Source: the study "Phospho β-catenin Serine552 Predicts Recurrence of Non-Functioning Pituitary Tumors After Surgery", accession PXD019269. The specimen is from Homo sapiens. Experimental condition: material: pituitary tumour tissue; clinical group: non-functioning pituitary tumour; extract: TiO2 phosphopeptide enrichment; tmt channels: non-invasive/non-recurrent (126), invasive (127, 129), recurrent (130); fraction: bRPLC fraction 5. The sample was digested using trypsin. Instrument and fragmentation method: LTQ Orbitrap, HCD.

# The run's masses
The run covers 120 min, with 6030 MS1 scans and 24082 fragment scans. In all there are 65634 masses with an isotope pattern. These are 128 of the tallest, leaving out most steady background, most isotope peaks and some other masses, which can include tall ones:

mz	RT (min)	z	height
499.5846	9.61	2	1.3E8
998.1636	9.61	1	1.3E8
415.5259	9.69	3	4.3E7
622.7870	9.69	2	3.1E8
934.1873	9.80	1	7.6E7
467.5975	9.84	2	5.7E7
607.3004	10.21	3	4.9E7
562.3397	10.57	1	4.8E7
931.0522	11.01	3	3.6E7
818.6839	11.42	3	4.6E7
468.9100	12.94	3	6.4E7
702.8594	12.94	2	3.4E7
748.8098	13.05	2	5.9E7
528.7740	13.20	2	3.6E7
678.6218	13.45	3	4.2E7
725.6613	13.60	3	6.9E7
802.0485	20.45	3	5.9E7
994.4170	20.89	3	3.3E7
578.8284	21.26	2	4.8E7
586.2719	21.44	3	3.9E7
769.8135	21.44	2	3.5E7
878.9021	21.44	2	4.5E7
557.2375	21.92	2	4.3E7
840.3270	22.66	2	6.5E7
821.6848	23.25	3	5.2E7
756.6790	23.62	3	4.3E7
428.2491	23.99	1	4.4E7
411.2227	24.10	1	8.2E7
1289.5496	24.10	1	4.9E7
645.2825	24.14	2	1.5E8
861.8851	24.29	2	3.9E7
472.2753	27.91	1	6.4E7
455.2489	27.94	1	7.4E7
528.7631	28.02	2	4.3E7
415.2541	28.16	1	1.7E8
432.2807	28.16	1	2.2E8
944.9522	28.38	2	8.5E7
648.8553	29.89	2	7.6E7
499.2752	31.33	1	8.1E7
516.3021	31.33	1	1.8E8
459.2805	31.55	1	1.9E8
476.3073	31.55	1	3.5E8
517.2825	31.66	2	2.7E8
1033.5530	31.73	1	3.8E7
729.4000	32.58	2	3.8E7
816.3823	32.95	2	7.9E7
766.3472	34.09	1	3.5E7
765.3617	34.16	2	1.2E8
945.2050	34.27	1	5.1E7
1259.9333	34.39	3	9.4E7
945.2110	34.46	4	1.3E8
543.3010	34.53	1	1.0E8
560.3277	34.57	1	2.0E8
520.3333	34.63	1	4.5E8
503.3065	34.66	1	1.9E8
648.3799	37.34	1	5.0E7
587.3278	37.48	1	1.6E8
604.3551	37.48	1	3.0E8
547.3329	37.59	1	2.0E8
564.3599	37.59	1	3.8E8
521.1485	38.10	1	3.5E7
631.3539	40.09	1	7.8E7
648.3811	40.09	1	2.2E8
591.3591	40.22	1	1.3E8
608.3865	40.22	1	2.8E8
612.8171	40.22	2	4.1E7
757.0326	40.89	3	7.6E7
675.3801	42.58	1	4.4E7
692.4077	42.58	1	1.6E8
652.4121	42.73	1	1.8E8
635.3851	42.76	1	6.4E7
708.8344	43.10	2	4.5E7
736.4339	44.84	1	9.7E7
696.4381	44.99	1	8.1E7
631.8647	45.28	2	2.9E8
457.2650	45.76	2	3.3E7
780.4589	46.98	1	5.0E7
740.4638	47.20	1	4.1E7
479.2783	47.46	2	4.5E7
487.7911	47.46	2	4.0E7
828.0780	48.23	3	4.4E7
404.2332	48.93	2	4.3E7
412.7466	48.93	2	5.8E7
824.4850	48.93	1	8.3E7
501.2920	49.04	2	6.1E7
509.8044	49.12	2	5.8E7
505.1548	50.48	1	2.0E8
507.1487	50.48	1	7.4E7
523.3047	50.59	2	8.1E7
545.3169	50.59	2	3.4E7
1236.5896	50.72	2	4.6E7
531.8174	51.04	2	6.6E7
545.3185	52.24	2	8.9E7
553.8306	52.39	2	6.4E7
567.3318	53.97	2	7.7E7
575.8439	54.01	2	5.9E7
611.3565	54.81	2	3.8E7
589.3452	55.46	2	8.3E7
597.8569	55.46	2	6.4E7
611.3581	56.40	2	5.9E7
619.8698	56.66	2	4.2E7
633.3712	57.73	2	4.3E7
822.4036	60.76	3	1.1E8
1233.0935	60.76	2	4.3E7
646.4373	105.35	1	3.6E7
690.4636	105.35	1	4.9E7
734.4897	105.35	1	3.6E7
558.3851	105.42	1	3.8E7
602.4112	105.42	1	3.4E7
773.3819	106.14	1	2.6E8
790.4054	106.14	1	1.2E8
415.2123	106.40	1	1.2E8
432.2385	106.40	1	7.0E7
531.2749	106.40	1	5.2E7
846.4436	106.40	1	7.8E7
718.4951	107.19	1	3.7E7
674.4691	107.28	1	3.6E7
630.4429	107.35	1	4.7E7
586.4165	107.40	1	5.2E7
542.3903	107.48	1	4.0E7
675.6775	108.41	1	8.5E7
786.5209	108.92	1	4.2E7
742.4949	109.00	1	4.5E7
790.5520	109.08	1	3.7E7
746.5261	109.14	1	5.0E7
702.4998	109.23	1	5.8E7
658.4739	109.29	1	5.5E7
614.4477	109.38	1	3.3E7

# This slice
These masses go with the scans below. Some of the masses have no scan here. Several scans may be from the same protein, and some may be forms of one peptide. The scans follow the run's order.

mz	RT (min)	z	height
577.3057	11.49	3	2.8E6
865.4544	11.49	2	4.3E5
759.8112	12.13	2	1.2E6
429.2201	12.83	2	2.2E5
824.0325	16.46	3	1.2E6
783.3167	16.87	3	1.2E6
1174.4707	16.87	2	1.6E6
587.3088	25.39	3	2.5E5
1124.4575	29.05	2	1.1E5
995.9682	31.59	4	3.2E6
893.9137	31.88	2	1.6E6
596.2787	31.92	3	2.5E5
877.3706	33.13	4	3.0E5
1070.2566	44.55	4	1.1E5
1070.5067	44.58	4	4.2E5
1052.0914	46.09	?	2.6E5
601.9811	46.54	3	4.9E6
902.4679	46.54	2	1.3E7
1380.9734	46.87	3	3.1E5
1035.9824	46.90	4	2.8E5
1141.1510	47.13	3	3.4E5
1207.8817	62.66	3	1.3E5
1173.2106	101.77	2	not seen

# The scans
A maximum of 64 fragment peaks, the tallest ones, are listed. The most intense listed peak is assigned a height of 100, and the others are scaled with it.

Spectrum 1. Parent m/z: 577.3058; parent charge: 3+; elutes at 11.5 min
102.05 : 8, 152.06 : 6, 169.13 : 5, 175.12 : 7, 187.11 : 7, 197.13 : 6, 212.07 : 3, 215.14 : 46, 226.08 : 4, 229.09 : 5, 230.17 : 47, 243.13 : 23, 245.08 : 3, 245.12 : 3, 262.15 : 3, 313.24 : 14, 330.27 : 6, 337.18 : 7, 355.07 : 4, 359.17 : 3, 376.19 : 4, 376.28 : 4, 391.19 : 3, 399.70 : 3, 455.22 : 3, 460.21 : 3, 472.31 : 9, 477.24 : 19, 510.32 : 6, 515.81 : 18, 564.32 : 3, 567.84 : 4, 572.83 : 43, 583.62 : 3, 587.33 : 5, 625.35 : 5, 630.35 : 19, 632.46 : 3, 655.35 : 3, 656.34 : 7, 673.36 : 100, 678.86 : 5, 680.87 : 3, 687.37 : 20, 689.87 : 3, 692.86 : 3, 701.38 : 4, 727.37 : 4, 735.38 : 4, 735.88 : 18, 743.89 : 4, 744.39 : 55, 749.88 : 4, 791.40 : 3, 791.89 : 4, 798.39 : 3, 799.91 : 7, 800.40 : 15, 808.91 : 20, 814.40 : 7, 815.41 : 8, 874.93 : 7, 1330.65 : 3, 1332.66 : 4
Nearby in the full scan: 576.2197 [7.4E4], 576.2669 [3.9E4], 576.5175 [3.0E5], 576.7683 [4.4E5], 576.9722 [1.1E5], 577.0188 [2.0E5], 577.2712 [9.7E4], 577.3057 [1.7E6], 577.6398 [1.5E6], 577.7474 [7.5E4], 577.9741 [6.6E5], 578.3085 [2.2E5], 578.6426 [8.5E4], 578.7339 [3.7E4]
Peak identities:
- y1, 175.12
- y2, 262.15
- y3, 376.19
- y4, 477.24
- y6, 673.36
- y6 2+, 337.18
- y7 2+, 515.81
- y8 2+, 572.83
- y9 2+, 630.35
- y10 2+, 687.37
- y11 2+, 744.39
- y12 2+, 808.91
- b2, 243.13
- y2-NH3, 245.12
- y3-NH3, 359.17
- y4-NH3, 460.21
- y6-H2O, 655.35
- y6-NH3, 656.34
- y8-NH3 2+, 564.32
- y10-NH3 2+, 678.86
- y11-H2O 2+, 735.38
- y11-NH3 2+, 735.88
- y12-H2O 2+, 799.91
- y12-NH3 2+, 800.40
- a2, 215.14
- internal PV-CO, 169.13
- internal PV, 197.13
- internal NN, 229.09
- internal NK(tmt), 472.31
- internal DNK(tmt), 587.33
- internal NDNK(tmt), 701.38
- imm. E, 102.05
- tag ion, 230.17
Top candidate: LENNDNK(tmt)PVTNSR (0.99)

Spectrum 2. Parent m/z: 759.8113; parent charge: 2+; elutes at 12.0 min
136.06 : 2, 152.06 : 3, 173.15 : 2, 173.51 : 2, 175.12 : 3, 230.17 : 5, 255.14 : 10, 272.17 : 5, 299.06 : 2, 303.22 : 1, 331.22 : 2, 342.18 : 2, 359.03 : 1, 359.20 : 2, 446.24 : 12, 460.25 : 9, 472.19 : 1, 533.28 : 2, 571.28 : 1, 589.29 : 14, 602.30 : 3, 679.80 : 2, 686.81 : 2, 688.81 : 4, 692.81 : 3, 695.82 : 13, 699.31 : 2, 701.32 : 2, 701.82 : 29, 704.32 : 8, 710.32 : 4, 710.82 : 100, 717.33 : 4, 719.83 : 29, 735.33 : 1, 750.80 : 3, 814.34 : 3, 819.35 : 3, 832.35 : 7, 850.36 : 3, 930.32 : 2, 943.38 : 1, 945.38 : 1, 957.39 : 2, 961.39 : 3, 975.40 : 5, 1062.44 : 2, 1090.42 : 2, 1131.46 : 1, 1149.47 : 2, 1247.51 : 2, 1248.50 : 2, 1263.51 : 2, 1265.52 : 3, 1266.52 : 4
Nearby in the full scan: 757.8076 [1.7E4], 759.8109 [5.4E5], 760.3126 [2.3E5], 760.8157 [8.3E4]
Peak identities:
- y1, 175.12
- y2, 272.17
- y3, 359.20
- y4, 460.25
- y5, 589.29
- y6, 704.32
- y7, 819.35
- b1, 331.22
- b2, 446.24
- b3, 533.28
- b6, 930.32
- y2-NH3, 255.14
- y3-NH3, 342.18
- y5-H2O, 571.28
- y9-H3PO4, 975.40
- y10-H3PO4, 1090.42
- b4-H3PO4, 602.30
- b5-H3PO4, 717.33
- b6-H3PO4, 832.35
- b7-H3PO4, 961.39
- b8-H3PO4, 1062.44
- b9-H3PO4, 1149.47
- a1, 303.22
- precursor-H3PO4 2+, 710.82
- precursor-H2O 2+, 750.80
- tag ion, 230.17
Top candidate: (tmt)-TDSS(ph)DDETSPR (0.95)

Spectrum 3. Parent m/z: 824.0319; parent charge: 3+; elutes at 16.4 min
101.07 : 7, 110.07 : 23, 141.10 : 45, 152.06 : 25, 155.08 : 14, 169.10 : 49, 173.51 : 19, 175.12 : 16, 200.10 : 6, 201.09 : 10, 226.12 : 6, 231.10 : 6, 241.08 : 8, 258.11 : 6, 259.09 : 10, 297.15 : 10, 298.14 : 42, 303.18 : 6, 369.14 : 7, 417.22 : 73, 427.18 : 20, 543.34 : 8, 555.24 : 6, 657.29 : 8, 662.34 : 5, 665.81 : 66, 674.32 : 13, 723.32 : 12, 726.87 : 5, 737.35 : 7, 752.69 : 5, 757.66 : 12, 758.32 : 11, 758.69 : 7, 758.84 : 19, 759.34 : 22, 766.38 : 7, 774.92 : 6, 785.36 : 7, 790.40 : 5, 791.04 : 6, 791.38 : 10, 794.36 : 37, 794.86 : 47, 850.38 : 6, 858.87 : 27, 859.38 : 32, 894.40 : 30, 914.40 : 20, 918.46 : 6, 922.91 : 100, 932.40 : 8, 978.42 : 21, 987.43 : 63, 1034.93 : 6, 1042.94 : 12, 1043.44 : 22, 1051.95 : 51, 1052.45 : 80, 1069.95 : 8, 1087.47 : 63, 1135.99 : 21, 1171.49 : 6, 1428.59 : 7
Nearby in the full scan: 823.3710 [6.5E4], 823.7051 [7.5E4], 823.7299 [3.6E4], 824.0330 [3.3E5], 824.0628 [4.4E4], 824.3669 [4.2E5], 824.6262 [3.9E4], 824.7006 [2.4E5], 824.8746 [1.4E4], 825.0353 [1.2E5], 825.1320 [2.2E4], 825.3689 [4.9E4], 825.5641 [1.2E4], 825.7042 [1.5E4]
Peak identities:
- y1, 175.12
- y2, 303.18
- y3, 417.22
- y6, 674.32
- y8, 932.40
- y11 2+, 665.81
- y12 2+, 723.32
- y13 2+, 758.84
- y14 2+, 794.36
- y15 2+, 858.87
- y16 2+, 894.40
- y17 2+, 922.91
- y18 2+, 987.43
- y19 2+, 1051.95
- y20 2+, 1087.47
- y21 2+, 1135.99
- y21 3+, 757.66
- b3, 200.10
- b4, 297.15
- y6-NH3, 657.29
- y8-H2O, 914.40
- y18-H2O 2+, 978.42
- y19-H2O 2+, 1042.94
- y19-NH3 2+, 1043.44
- a2, 101.07
- internal AP-CO, 141.10
- internal AP, 169.10
- internal AE, 201.09
- internal GAP, 226.12
- internal EE-CO, 231.10
- internal EE-H2O, 241.08
- internal EGA, 258.11
- internal EE, 259.09
- internal PAE, 298.14
- internal PAEE, 427.18
- internal PAEEGA, 555.24
- y13 2+ isotope, 759.34
- y14 2+ isotope, 794.86
- y15 2+ isotope, 859.38
- y19 2+ isotope, 1052.45
Top candidate: AGAPAEEGAEAADNQREEAADNQR (0.99)

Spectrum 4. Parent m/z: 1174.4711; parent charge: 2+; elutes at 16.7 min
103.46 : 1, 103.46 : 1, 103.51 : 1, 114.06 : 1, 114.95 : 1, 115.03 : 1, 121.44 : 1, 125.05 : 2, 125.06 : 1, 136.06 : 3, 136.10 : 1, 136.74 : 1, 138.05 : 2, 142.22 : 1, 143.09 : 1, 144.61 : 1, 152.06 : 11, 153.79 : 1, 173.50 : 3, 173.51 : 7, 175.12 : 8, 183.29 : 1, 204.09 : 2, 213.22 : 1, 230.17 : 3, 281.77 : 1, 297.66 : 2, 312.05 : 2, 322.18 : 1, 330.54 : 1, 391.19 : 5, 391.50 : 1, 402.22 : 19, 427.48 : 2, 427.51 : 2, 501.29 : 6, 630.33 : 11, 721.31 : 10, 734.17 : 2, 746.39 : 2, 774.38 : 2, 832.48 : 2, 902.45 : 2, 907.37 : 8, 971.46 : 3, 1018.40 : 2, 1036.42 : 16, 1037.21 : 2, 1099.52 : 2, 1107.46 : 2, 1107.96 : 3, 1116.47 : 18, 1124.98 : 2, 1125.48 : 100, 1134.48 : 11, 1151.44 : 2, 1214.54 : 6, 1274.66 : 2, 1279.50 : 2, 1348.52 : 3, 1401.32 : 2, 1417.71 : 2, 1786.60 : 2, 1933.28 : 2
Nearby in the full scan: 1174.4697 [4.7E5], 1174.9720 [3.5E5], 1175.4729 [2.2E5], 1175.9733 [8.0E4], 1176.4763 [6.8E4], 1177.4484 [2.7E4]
Peak identities:
- y1, 175.12
- y3, 391.19
- y7, 721.31
- y9, 907.37
- y10, 1036.42
- y11, 1151.44
- y12, 1279.50
- b2, 402.22
- b3, 501.29
- b4, 630.33
- b6, 774.38
- b7, 902.45
- y10-H2O, 1018.40
- y13-H3PO4, 1348.52
- b8-H3PO4, 971.46
- b9-H3PO4, 1099.52
- b10-H3PO4, 1214.54
- a6, 746.39
- precursor-H3PO4 2+, 1125.48
- tag ion, 230.17
Top candidate: (tmt)-GDVEGSQS(ph)QDEGEGSGESER (0.99)

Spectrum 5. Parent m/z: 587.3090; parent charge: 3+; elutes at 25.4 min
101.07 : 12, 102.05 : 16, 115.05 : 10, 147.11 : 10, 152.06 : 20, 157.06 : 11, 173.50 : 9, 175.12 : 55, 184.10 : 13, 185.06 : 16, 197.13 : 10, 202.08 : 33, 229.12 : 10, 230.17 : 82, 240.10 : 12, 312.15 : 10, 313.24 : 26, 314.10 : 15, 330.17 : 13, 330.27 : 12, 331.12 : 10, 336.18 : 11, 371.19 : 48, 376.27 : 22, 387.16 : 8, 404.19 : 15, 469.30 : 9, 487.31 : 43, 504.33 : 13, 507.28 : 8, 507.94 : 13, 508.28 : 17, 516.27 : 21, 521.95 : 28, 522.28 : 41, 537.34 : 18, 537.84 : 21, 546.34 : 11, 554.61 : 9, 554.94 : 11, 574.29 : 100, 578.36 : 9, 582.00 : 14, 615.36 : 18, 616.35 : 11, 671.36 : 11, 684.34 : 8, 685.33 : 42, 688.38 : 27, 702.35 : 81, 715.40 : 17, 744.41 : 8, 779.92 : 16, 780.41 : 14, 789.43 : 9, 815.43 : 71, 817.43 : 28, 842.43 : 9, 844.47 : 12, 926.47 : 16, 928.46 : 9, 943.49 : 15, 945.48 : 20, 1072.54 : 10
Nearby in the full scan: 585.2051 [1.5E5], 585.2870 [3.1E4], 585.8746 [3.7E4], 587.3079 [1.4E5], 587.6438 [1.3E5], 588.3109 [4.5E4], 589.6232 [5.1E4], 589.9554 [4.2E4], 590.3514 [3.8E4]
Peak identities:
- y1, 175.12
- y3, 404.19
- y5, 574.29
- y6, 702.35
- y7, 815.43
- y8, 943.49
- y9, 1072.54
- y10 2+, 715.40
- y11 2+, 779.92
- b2, 202.08
- b3, 331.12
- b4, 688.38
- b5, 817.43
- b6, 945.48
- y3-NH3, 387.16
- y6-H2O, 684.34
- y6-NH3, 685.33
- y8-NH3, 926.47
- b2-NH3, 185.06
- b3-NH3, 314.10
- b4-NH3, 671.36
- b4-NH3 2+, 336.18
- b6-NH3, 928.46
- a5, 789.43
- internal EQL, 371.19
- internal EK(tmt)-H2O, 469.30
- internal EK(tmt), 487.31
- internal K(tmt)EQ, 615.36
- internal EK(tmt)E, 616.35
- internal EK(tmt)EQ, 744.41
- imm. Q, 101.07
- imm. E, 102.05
- tag ion, 230.17
Top candidate: SNEK(tmt)EQLQGLNDR (0.99)

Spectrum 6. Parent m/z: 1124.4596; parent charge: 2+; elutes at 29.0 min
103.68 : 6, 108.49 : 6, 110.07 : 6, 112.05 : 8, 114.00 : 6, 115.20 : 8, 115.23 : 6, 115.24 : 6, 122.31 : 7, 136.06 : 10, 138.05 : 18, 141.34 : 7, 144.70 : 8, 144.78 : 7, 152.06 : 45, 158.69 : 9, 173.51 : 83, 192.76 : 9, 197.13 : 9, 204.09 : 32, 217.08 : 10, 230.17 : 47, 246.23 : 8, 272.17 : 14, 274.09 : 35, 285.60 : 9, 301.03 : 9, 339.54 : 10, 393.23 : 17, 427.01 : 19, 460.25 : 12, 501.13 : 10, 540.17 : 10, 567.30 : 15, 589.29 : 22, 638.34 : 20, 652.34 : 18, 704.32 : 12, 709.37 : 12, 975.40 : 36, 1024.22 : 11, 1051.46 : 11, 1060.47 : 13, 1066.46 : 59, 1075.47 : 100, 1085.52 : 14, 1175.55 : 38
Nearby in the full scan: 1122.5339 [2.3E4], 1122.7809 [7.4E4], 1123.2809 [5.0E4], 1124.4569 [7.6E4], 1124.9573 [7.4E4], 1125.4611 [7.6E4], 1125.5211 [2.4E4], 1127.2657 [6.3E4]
Compared with scan 2, this peptide measures about 729.30 Da heavier. The peaks in common include that scan's y2, y4, y5 and y6. Moved by the same mass: that scan's b2 to 1175.55 (b9 here).
Peak identities:
- y2, 272.17
- y4, 460.25
- y5, 589.29
- y6, 704.32
- b1, 393.23
- b3, 567.30
- b4, 638.34
- b5, 709.37
- b9, 1175.55
- y9-H3PO4, 975.40
- precursor-H3PO4 2+, 1075.47
- tag ion, 230.17
Top candidate: (tmt)-YSSAASYTDSS(ph)DDETSPR (0.80) / (tmt)-YSSAASYTDS(ph)SDDETSPR (0.20)
The fragments leave the site open.

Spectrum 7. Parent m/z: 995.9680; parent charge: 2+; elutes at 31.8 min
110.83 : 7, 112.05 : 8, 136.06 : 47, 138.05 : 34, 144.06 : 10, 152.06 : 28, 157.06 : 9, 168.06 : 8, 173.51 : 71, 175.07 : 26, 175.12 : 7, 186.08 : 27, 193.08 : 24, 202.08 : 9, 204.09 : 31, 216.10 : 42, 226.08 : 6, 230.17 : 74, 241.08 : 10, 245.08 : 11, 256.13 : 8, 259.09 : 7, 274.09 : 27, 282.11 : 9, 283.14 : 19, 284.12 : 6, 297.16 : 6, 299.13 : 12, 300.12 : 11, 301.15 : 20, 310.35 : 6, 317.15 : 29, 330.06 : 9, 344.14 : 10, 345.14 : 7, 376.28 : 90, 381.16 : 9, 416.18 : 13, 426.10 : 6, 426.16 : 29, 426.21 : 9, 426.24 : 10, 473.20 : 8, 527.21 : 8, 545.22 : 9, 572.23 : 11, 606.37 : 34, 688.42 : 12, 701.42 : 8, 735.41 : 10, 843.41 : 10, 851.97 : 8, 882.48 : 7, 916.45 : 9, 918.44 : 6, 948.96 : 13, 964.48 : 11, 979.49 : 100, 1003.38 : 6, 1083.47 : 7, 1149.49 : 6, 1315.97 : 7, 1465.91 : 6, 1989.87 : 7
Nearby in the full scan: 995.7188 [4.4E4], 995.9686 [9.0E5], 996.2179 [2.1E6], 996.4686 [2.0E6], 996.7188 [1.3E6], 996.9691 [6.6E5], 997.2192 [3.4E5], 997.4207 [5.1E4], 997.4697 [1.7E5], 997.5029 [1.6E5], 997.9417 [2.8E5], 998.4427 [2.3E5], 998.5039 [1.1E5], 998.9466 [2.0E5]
Peak identities: no ion series assigned
Top candidate: no peptide assigned

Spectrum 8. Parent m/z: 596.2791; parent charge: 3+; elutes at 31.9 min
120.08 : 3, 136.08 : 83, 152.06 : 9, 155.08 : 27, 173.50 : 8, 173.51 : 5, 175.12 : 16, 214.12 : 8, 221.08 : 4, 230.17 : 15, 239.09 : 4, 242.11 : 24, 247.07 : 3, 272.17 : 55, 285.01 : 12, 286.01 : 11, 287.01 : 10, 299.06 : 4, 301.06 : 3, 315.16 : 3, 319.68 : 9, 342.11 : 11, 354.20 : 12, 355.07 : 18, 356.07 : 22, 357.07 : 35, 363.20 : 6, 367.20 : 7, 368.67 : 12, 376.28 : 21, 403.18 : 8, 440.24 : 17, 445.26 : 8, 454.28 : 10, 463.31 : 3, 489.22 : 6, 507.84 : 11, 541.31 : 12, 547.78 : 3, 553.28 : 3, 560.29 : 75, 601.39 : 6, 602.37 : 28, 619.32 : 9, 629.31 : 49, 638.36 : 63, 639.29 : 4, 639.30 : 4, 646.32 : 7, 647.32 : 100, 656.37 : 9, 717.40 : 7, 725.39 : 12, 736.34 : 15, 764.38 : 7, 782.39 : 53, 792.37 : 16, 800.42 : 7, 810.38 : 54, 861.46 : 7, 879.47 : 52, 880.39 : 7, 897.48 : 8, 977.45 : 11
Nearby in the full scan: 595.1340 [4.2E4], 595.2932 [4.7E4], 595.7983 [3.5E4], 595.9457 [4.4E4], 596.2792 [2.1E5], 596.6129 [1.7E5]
Peak identities:
- y1, 175.12
- y2, 272.17
- y5, 639.29
- y6, 736.34
- y6 2+, 368.67
- y8, 880.39
- y9, 977.45
- y9 2+, 489.22
- b2, 445.26
- b3, 560.29
- b4, 647.32
- b5, 810.38
- y4-H3PO4, 454.28
- y5-H3PO4, 541.31
- y6-H3PO4, 638.36
- y6-H3PO4 2+, 319.68
- y7-H3PO4, 725.39
- y7-H3PO4 2+, 363.20
- y7-H2O 2+, 403.18
- y9-H3PO4, 879.47
- y9-H3PO4 2+, 440.24
- b4-H2O, 629.31
- b5-H2O, 792.37
- a4, 619.32
- internal PG, 155.08
- internal PGS, 242.11
- imm. Y, 136.08
- tag ion, 230.17
Top candidate: (tmt)-SQDSYPGSPSLS(ph)PR (0.98)

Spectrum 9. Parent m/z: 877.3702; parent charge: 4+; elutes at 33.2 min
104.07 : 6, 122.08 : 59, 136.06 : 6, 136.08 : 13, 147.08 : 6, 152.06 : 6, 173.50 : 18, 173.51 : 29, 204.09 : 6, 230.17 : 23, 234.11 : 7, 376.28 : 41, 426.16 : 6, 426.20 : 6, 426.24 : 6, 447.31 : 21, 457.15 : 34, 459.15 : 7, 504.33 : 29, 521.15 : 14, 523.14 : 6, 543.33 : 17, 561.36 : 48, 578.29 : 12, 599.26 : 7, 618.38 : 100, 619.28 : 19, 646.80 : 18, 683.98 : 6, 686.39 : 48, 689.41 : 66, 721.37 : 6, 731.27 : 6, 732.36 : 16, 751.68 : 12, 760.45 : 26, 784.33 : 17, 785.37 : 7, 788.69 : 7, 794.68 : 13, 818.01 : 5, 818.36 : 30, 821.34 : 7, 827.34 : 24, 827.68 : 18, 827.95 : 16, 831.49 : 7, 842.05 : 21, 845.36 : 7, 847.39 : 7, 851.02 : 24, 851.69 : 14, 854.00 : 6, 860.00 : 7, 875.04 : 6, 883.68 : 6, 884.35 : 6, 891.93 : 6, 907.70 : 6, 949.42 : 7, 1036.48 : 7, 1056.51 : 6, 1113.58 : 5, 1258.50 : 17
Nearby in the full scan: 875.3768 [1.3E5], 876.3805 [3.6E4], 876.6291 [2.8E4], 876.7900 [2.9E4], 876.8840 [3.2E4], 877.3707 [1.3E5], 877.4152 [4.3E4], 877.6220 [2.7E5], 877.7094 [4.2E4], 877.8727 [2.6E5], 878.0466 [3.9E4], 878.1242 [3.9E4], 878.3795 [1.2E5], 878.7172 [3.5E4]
Peak identities:
- y1, 376.28
- y2, 447.31
- y3, 504.33
- y4, 561.36
- y5, 618.38
- y6, 689.41
- y7, 760.45
- y8, 831.49
- b4, 686.39
- b13 2+, 949.42
- b8-H3PO4 2+, 578.29
- tag ion, 230.17
Top candidate: (tmt)-LVEDERS(ph)DREETES(ph)S(ph)EGEEAAAGGGAK(tmt) (0.65) / (tmt)-LVEDERS(ph)DREET(ph)ES(ph)SEGEEAAAGGGAK(tmt) (0.05) / (tmt)-LVEDERS(ph)DREET(ph)ESS(ph)EGEEAAAGGGAK(tmt) (0.05) / another sequence or form (0.25)
The fragments leave the site open.

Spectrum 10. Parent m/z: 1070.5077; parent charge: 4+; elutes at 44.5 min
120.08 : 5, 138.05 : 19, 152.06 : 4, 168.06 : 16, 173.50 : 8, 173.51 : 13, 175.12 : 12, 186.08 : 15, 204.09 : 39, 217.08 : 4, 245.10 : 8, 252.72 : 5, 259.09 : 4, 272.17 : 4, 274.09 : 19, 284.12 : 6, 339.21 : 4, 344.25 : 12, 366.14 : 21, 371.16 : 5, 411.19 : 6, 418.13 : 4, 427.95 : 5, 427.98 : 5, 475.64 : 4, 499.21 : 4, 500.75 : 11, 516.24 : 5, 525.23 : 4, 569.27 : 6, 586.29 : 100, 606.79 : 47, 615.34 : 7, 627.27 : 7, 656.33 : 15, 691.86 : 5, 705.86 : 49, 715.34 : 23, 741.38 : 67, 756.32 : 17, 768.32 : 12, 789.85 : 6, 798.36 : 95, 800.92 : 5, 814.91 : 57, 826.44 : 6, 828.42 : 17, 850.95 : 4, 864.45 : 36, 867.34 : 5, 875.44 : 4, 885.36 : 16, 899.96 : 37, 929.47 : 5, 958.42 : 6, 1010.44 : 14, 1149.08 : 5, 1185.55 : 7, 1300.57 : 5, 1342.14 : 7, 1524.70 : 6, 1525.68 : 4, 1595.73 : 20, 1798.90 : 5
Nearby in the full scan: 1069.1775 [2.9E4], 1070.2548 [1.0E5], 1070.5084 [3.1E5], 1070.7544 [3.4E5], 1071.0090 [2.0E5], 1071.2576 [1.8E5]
Peak identities:
- y1, 175.12
- y5, 586.29
- y6, 715.34
- y7, 828.42
- y10, 1185.55
- y11, 1300.57
- y14, 1595.73
- y14 2+, 798.36
- b4, 615.34
- b7, 929.47
- b8 2+, 500.75
- b10 2+, 606.79
- b11 2+, 656.33
- b12 2+, 705.86
- b13 2+, 741.38
- b14 2+, 814.91
- b15 2+, 864.45
- b16 2+, 899.96
- b21 2+, 1149.08
- b24 2+, 1342.14
- y5-NH3, 569.27
- y14-NH3 2+, 789.85
- y28-H2O 2+, 1524.70
- internal ES, 217.08
- internal EE, 259.09
- internal APD, 284.12
- internal PGES, 371.16
- internal PPTD, 411.19
- internal PGESQ, 499.21
- internal PPTDN, 525.23
- internal PGESQQ, 627.27
- imm. F, 120.08
Top candidate: (tmt)-GRGDGQEAPDVVAFVAPGESQQEEPPTDNQDIEPGQER at M+1 (0.90)

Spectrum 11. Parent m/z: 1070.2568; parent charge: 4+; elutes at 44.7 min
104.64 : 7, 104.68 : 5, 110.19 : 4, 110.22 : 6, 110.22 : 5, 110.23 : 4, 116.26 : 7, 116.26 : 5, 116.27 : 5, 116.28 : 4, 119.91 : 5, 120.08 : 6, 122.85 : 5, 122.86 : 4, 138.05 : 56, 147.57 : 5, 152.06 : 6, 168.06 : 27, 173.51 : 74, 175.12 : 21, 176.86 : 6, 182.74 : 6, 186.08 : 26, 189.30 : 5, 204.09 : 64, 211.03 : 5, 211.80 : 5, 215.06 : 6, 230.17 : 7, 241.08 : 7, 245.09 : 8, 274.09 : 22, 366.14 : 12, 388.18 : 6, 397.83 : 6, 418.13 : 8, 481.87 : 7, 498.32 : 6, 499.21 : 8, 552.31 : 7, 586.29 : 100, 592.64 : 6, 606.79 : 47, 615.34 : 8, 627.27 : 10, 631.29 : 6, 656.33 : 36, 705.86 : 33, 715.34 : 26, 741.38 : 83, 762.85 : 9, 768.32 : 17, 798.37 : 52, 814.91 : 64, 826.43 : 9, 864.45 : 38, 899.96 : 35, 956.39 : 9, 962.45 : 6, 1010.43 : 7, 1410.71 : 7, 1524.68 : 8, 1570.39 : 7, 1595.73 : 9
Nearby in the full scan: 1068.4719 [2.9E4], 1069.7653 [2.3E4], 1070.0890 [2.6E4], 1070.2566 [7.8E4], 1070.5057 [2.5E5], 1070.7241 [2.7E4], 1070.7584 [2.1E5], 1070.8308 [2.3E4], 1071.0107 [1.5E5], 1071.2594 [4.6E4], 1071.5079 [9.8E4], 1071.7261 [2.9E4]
Peak identities:
- y1, 175.12
- y5, 586.29
- y6, 715.34
- y14, 1595.73
- y14 2+, 798.37
- b4, 615.34
- b10 2+, 606.79
- b11 2+, 656.33
- b12, 1410.71
- b12 2+, 705.86
- b13 2+, 741.38
- b14 2+, 814.91
- b15 2+, 864.45
- b16 2+, 899.96
- internal PGESQ, 499.21
- internal PGESQQ, 627.27
- imm. F, 120.08
- tag ion, 230.17
Top candidate: (tmt)-GRGDGQEAPDVVAFVAPGESQQEEPPTDNQDIEPGQER (0.90)

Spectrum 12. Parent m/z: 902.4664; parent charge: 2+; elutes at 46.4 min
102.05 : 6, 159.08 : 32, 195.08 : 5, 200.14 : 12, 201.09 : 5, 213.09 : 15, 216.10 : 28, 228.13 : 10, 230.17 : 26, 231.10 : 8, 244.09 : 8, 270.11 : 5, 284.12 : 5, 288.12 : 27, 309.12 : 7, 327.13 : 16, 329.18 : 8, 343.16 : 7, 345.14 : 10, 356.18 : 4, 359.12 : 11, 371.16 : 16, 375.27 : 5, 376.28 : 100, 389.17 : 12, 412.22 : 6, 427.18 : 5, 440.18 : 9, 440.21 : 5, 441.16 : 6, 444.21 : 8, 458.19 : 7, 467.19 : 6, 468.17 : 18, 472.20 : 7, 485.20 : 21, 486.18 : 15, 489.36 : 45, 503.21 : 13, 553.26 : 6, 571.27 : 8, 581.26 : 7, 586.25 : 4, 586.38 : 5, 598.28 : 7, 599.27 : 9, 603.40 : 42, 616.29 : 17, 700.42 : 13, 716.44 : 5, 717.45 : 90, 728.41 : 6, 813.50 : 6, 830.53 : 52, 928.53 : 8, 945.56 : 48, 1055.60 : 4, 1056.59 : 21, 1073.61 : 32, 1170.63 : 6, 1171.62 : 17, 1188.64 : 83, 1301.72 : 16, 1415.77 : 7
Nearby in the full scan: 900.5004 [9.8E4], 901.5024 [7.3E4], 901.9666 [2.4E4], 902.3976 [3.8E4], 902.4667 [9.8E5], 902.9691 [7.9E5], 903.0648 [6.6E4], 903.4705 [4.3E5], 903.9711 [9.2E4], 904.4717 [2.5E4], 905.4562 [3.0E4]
Peak identities:
- y1, 376.28
- y2, 489.36
- y3, 603.40
- y4, 717.45
- y5, 830.53
- y6, 945.56
- y7, 1073.61
- y8, 1188.64
- y9, 1301.72
- y10, 1415.77
- b2, 159.08
- b3, 288.12
- b4, 389.17
- b5, 503.21
- b6, 616.29
- y3-NH3, 586.38
- y4-NH3, 700.42
- y5-NH3, 813.50
- y6-NH3, 928.53
- y7-H2O, 1055.60
- y7-NH3, 1056.59
- y8-H2O, 1170.63
- y8-NH3, 1171.62
- b3-H2O, 270.11
- b4-H2O, 371.16
- b5-H2O, 485.20
- b5-NH3, 486.18
- b6-H2O, 598.28
- b6-NH3, 599.27
- internal NI-CO, 200.14
- internal AE, 201.09
- internal ET-H2O, 213.09
- internal TN, 216.10
- internal NI, 228.13
- internal ET, 231.10
- internal DQ, 244.09
- internal ETN-H2O, 327.13
- internal TNI, 329.18
- internal NID, 343.16
- internal ETN, 345.14
- internal DQD, 359.12
- internal TNID, 444.21
- internal IDQD, 472.20
- imm. E, 102.05
- tag ion, 230.17
Top candidate: SAETNIDQDINNLK(tmt) (0.99)

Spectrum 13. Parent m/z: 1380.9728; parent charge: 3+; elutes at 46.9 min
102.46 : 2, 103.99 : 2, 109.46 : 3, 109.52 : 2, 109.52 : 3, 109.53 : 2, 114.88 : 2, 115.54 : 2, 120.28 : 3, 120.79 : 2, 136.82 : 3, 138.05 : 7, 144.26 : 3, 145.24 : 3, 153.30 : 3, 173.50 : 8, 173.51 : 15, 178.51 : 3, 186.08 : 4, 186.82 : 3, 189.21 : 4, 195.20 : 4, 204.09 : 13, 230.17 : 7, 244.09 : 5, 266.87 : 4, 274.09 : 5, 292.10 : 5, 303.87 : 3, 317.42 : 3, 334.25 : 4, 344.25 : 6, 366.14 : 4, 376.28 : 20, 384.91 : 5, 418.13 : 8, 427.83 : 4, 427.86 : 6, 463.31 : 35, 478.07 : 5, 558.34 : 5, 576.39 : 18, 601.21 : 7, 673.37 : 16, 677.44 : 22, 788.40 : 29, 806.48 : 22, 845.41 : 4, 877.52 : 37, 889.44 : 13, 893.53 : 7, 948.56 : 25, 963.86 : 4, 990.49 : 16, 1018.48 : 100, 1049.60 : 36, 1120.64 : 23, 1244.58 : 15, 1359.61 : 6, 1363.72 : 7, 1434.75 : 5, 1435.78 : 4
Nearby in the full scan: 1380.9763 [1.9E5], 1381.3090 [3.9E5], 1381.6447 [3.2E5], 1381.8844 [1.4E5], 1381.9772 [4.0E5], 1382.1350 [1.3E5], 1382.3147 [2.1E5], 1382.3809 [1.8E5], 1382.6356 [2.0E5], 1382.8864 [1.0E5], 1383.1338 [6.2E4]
Peak identities:
- y1, 376.28
- y2, 463.31
- y3, 576.39
- y4, 677.44
- y5, 806.48
- y6, 877.52
- y7, 948.56
- y8, 1049.60
- y9, 1120.64
- y11, 1363.72
- y12, 1434.75
- b3, 558.34
- b4, 673.37
- b5, 788.40
- b6, 889.44
- b7, 1018.48
- b9, 1244.58
- b10, 1359.61
- a7, 990.49
- internal QD, 244.09
- internal PEN(deam)GSD, 601.21
- tag ion, 230.17
Top candidate: (tmt)-SLQDDTEPEN(deam)GSDISSAENEQTEADQATAAETLSK(tmt) (0.90)

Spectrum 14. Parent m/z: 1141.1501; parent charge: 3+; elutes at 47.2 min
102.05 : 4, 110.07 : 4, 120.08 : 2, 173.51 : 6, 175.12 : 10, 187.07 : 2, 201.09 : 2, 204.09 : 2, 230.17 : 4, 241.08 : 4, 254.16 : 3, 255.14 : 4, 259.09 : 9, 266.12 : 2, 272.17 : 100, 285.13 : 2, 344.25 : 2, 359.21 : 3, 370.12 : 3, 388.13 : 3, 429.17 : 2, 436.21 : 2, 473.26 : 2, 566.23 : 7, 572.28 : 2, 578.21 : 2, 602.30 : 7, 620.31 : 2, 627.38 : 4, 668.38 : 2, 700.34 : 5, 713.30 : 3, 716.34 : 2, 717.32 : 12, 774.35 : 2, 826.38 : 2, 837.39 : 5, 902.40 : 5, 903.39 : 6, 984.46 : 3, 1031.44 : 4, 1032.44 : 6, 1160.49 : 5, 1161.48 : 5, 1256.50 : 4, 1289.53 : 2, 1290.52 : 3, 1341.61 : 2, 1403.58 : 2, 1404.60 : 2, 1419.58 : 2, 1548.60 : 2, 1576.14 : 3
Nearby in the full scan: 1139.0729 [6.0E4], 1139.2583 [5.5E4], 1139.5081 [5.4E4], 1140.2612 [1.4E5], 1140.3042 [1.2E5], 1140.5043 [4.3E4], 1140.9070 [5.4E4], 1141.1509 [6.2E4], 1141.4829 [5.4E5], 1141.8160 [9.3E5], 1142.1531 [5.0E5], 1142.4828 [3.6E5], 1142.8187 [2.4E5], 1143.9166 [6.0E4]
Peak identities:
- y1, 175.12
- y2, 272.17
- y5, 572.28
- y6, 700.34
- y7, 837.39
- y8, 984.46
- y11, 1341.61
- b1, 359.21
- b2, 473.26
- b3, 602.30
- b4, 716.34
- b6, 902.40
- b7, 1031.44
- b8, 1160.49
- b9, 1289.53
- y2-H2O, 254.16
- y2-NH3, 255.14
- internal GE, 187.07
- internal EA, 201.09
- internal EE-H2O, 241.08
- internal EE, 259.09
- internal HQ, 266.12
- internal FH, 285.13
- internal EEE-H2O, 370.12
- internal EEE, 388.13
- internal QQGD, 429.17
- imm. E, 102.05
- imm. H, 110.07
- imm. F, 120.08
- tag ion, 230.17
Top candidate: (tmt)-ENENGEEEEEEAEFGEEDLFHQQGDPR (0.99)

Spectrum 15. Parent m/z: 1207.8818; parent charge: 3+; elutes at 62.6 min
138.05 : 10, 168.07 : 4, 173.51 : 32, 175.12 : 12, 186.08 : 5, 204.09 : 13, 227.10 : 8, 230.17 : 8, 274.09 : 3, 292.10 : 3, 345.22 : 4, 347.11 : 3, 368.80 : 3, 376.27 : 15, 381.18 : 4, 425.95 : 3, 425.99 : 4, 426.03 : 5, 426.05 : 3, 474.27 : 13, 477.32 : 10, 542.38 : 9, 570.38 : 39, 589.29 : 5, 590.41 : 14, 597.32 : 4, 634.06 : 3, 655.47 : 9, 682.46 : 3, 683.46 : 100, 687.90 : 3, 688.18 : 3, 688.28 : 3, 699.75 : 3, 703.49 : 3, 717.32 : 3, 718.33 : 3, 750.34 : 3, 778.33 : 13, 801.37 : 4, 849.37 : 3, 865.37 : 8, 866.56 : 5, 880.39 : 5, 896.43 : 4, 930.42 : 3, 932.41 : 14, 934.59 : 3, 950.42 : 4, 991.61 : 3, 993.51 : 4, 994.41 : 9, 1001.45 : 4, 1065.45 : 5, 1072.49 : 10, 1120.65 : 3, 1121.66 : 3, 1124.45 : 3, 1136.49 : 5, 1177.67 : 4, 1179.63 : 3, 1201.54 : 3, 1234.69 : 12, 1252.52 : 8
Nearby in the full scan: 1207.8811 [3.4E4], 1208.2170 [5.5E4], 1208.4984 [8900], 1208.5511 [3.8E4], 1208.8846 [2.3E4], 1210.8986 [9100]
Peak identities:
- y1, 175.12
- y3, 345.22
- y4, 474.27
- y5, 589.29
- y6, 718.33
- y7, 865.37
- y8, 994.41
- y9, 1065.45
- y10, 1136.49
- b4, 570.38
- b5, 683.46
- b8, 934.59
- b9, 991.61
- b10, 1120.65
- b11, 1177.67
- b12, 1234.69
- y7-CH4SO, 801.37
- y9-CH4SO, 1001.45
- y10-CH4SO, 1072.49
- a4, 542.38
- a5, 655.47
- internal PE, 227.10
- internal PEATVV, 597.32
- tag ion, 230.17
- b10 isotope, 1121.66
Top candidate: (tmt)-LGGLLPPGGEGGPEATVVS(ph)DEDEAAEM(ox)EDEAVR (0.75) / (tmt)-LGGLLPPGGEGGPEAT(ph)VVSDEDEAAEM(ox)EDEAVR (0.25)
The fragments leave the site open.

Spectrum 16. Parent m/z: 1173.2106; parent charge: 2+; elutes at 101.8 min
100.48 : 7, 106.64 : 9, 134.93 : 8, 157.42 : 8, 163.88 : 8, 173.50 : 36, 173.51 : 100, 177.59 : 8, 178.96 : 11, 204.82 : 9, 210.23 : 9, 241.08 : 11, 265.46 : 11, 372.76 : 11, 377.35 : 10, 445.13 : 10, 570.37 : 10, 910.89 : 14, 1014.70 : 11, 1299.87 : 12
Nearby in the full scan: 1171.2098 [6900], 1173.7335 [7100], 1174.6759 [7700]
Peak identities: no ion series assigned
Top candidate: no peptide assigned

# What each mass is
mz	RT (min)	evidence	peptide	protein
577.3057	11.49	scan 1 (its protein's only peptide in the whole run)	LENNDNK(tmt)PVTNSR	YTHDF1 (or a close relative) (rests on one peptide)
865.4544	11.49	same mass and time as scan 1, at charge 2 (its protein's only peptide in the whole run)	LENNDNK(tmt)PVTNSR	YTHDF1 (or a close relative) (rests on one peptide)
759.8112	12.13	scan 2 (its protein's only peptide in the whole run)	(tmt)-TDSS(ph)DDETSPR	AHCYL2 (rests on one peptide)
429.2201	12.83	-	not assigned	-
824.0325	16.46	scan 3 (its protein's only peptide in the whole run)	AGAPAEEGAEAADNQREEAADNQR	CCDC8 (rests on one peptide)
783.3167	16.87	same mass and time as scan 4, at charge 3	(tmt)-GDVEGSQS(ph)QDEGEGSGESER	SMC3
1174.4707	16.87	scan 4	(tmt)-GDVEGSQS(ph)QDEGEGSGESER	SMC3
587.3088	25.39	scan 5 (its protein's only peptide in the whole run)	SNEK(tmt)EQLQGLNDR	NEFM (rests on one peptide)
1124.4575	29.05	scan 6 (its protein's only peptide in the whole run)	(tmt)-YSSAASYTDSS(ph)DDETSPR (site uncertain)	AHCYL2 (rests on one peptide)
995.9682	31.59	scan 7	not assigned	-
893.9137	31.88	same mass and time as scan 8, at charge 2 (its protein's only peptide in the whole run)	(tmt)-SQDSYPGSPSLS(ph)PR	RANBP10 (rests on one peptide)
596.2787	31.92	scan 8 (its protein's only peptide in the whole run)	(tmt)-SQDSYPGSPSLS(ph)PR	RANBP10 (rests on one peptide)
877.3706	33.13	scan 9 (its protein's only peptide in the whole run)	(tmt)-LVEDERS(ph)DREETES(ph)S(ph)EGEEAAAGGGAK(tmt) (uncertain)	CERS2, if the peptide is right (rests on one peptide)
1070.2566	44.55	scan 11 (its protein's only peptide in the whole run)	(tmt)-GRGDGQEAPDVVAFVAPGESQQEEPPTDNQDIEPGQER	PAGE4 (rests on one peptide)
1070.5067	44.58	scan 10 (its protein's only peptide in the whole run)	(tmt)-GRGDGQEAPDVVAFVAPGESQQEEPPTDNQDIEPGQER at M+1	PAGE4 (rests on one peptide)
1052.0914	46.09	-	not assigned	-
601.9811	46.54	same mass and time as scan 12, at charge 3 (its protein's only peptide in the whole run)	SAETNIDQDINNLK(tmt)	DST (rests on one peptide)
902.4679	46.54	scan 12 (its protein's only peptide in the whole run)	SAETNIDQDINNLK(tmt)	DST (rests on one peptide)
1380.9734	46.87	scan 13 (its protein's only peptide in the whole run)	(tmt)-SLQDDTEPEN(deam)GSDISSAENEQTEADQATAAETLSK(tmt)	ARFGEF1 (rests on one peptide)
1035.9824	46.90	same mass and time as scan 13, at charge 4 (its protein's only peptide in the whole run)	(tmt)-SLQDDTEPEN(deam)GSDISSAENEQTEADQATAAETLSK(tmt)	ARFGEF1 (rests on one peptide)
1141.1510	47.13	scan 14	(tmt)-ENENGEEEEEEAEFGEEDLFHQQGDPR	LMNB2
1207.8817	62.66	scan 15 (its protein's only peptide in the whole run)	(tmt)-LGGLLPPGGEGGPEATVVS(ph)DEDEAAEM(ox)EDEAVR (site uncertain)	PLCD1 (rests on one peptide)
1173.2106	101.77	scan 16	not assigned	-

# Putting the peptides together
- Scans 2 and 6: 2 peptides of Adenosylhomocysteinase 3 (AHCYL2, Q96HN2). These scans cover residues 156-173 of its 611 residues.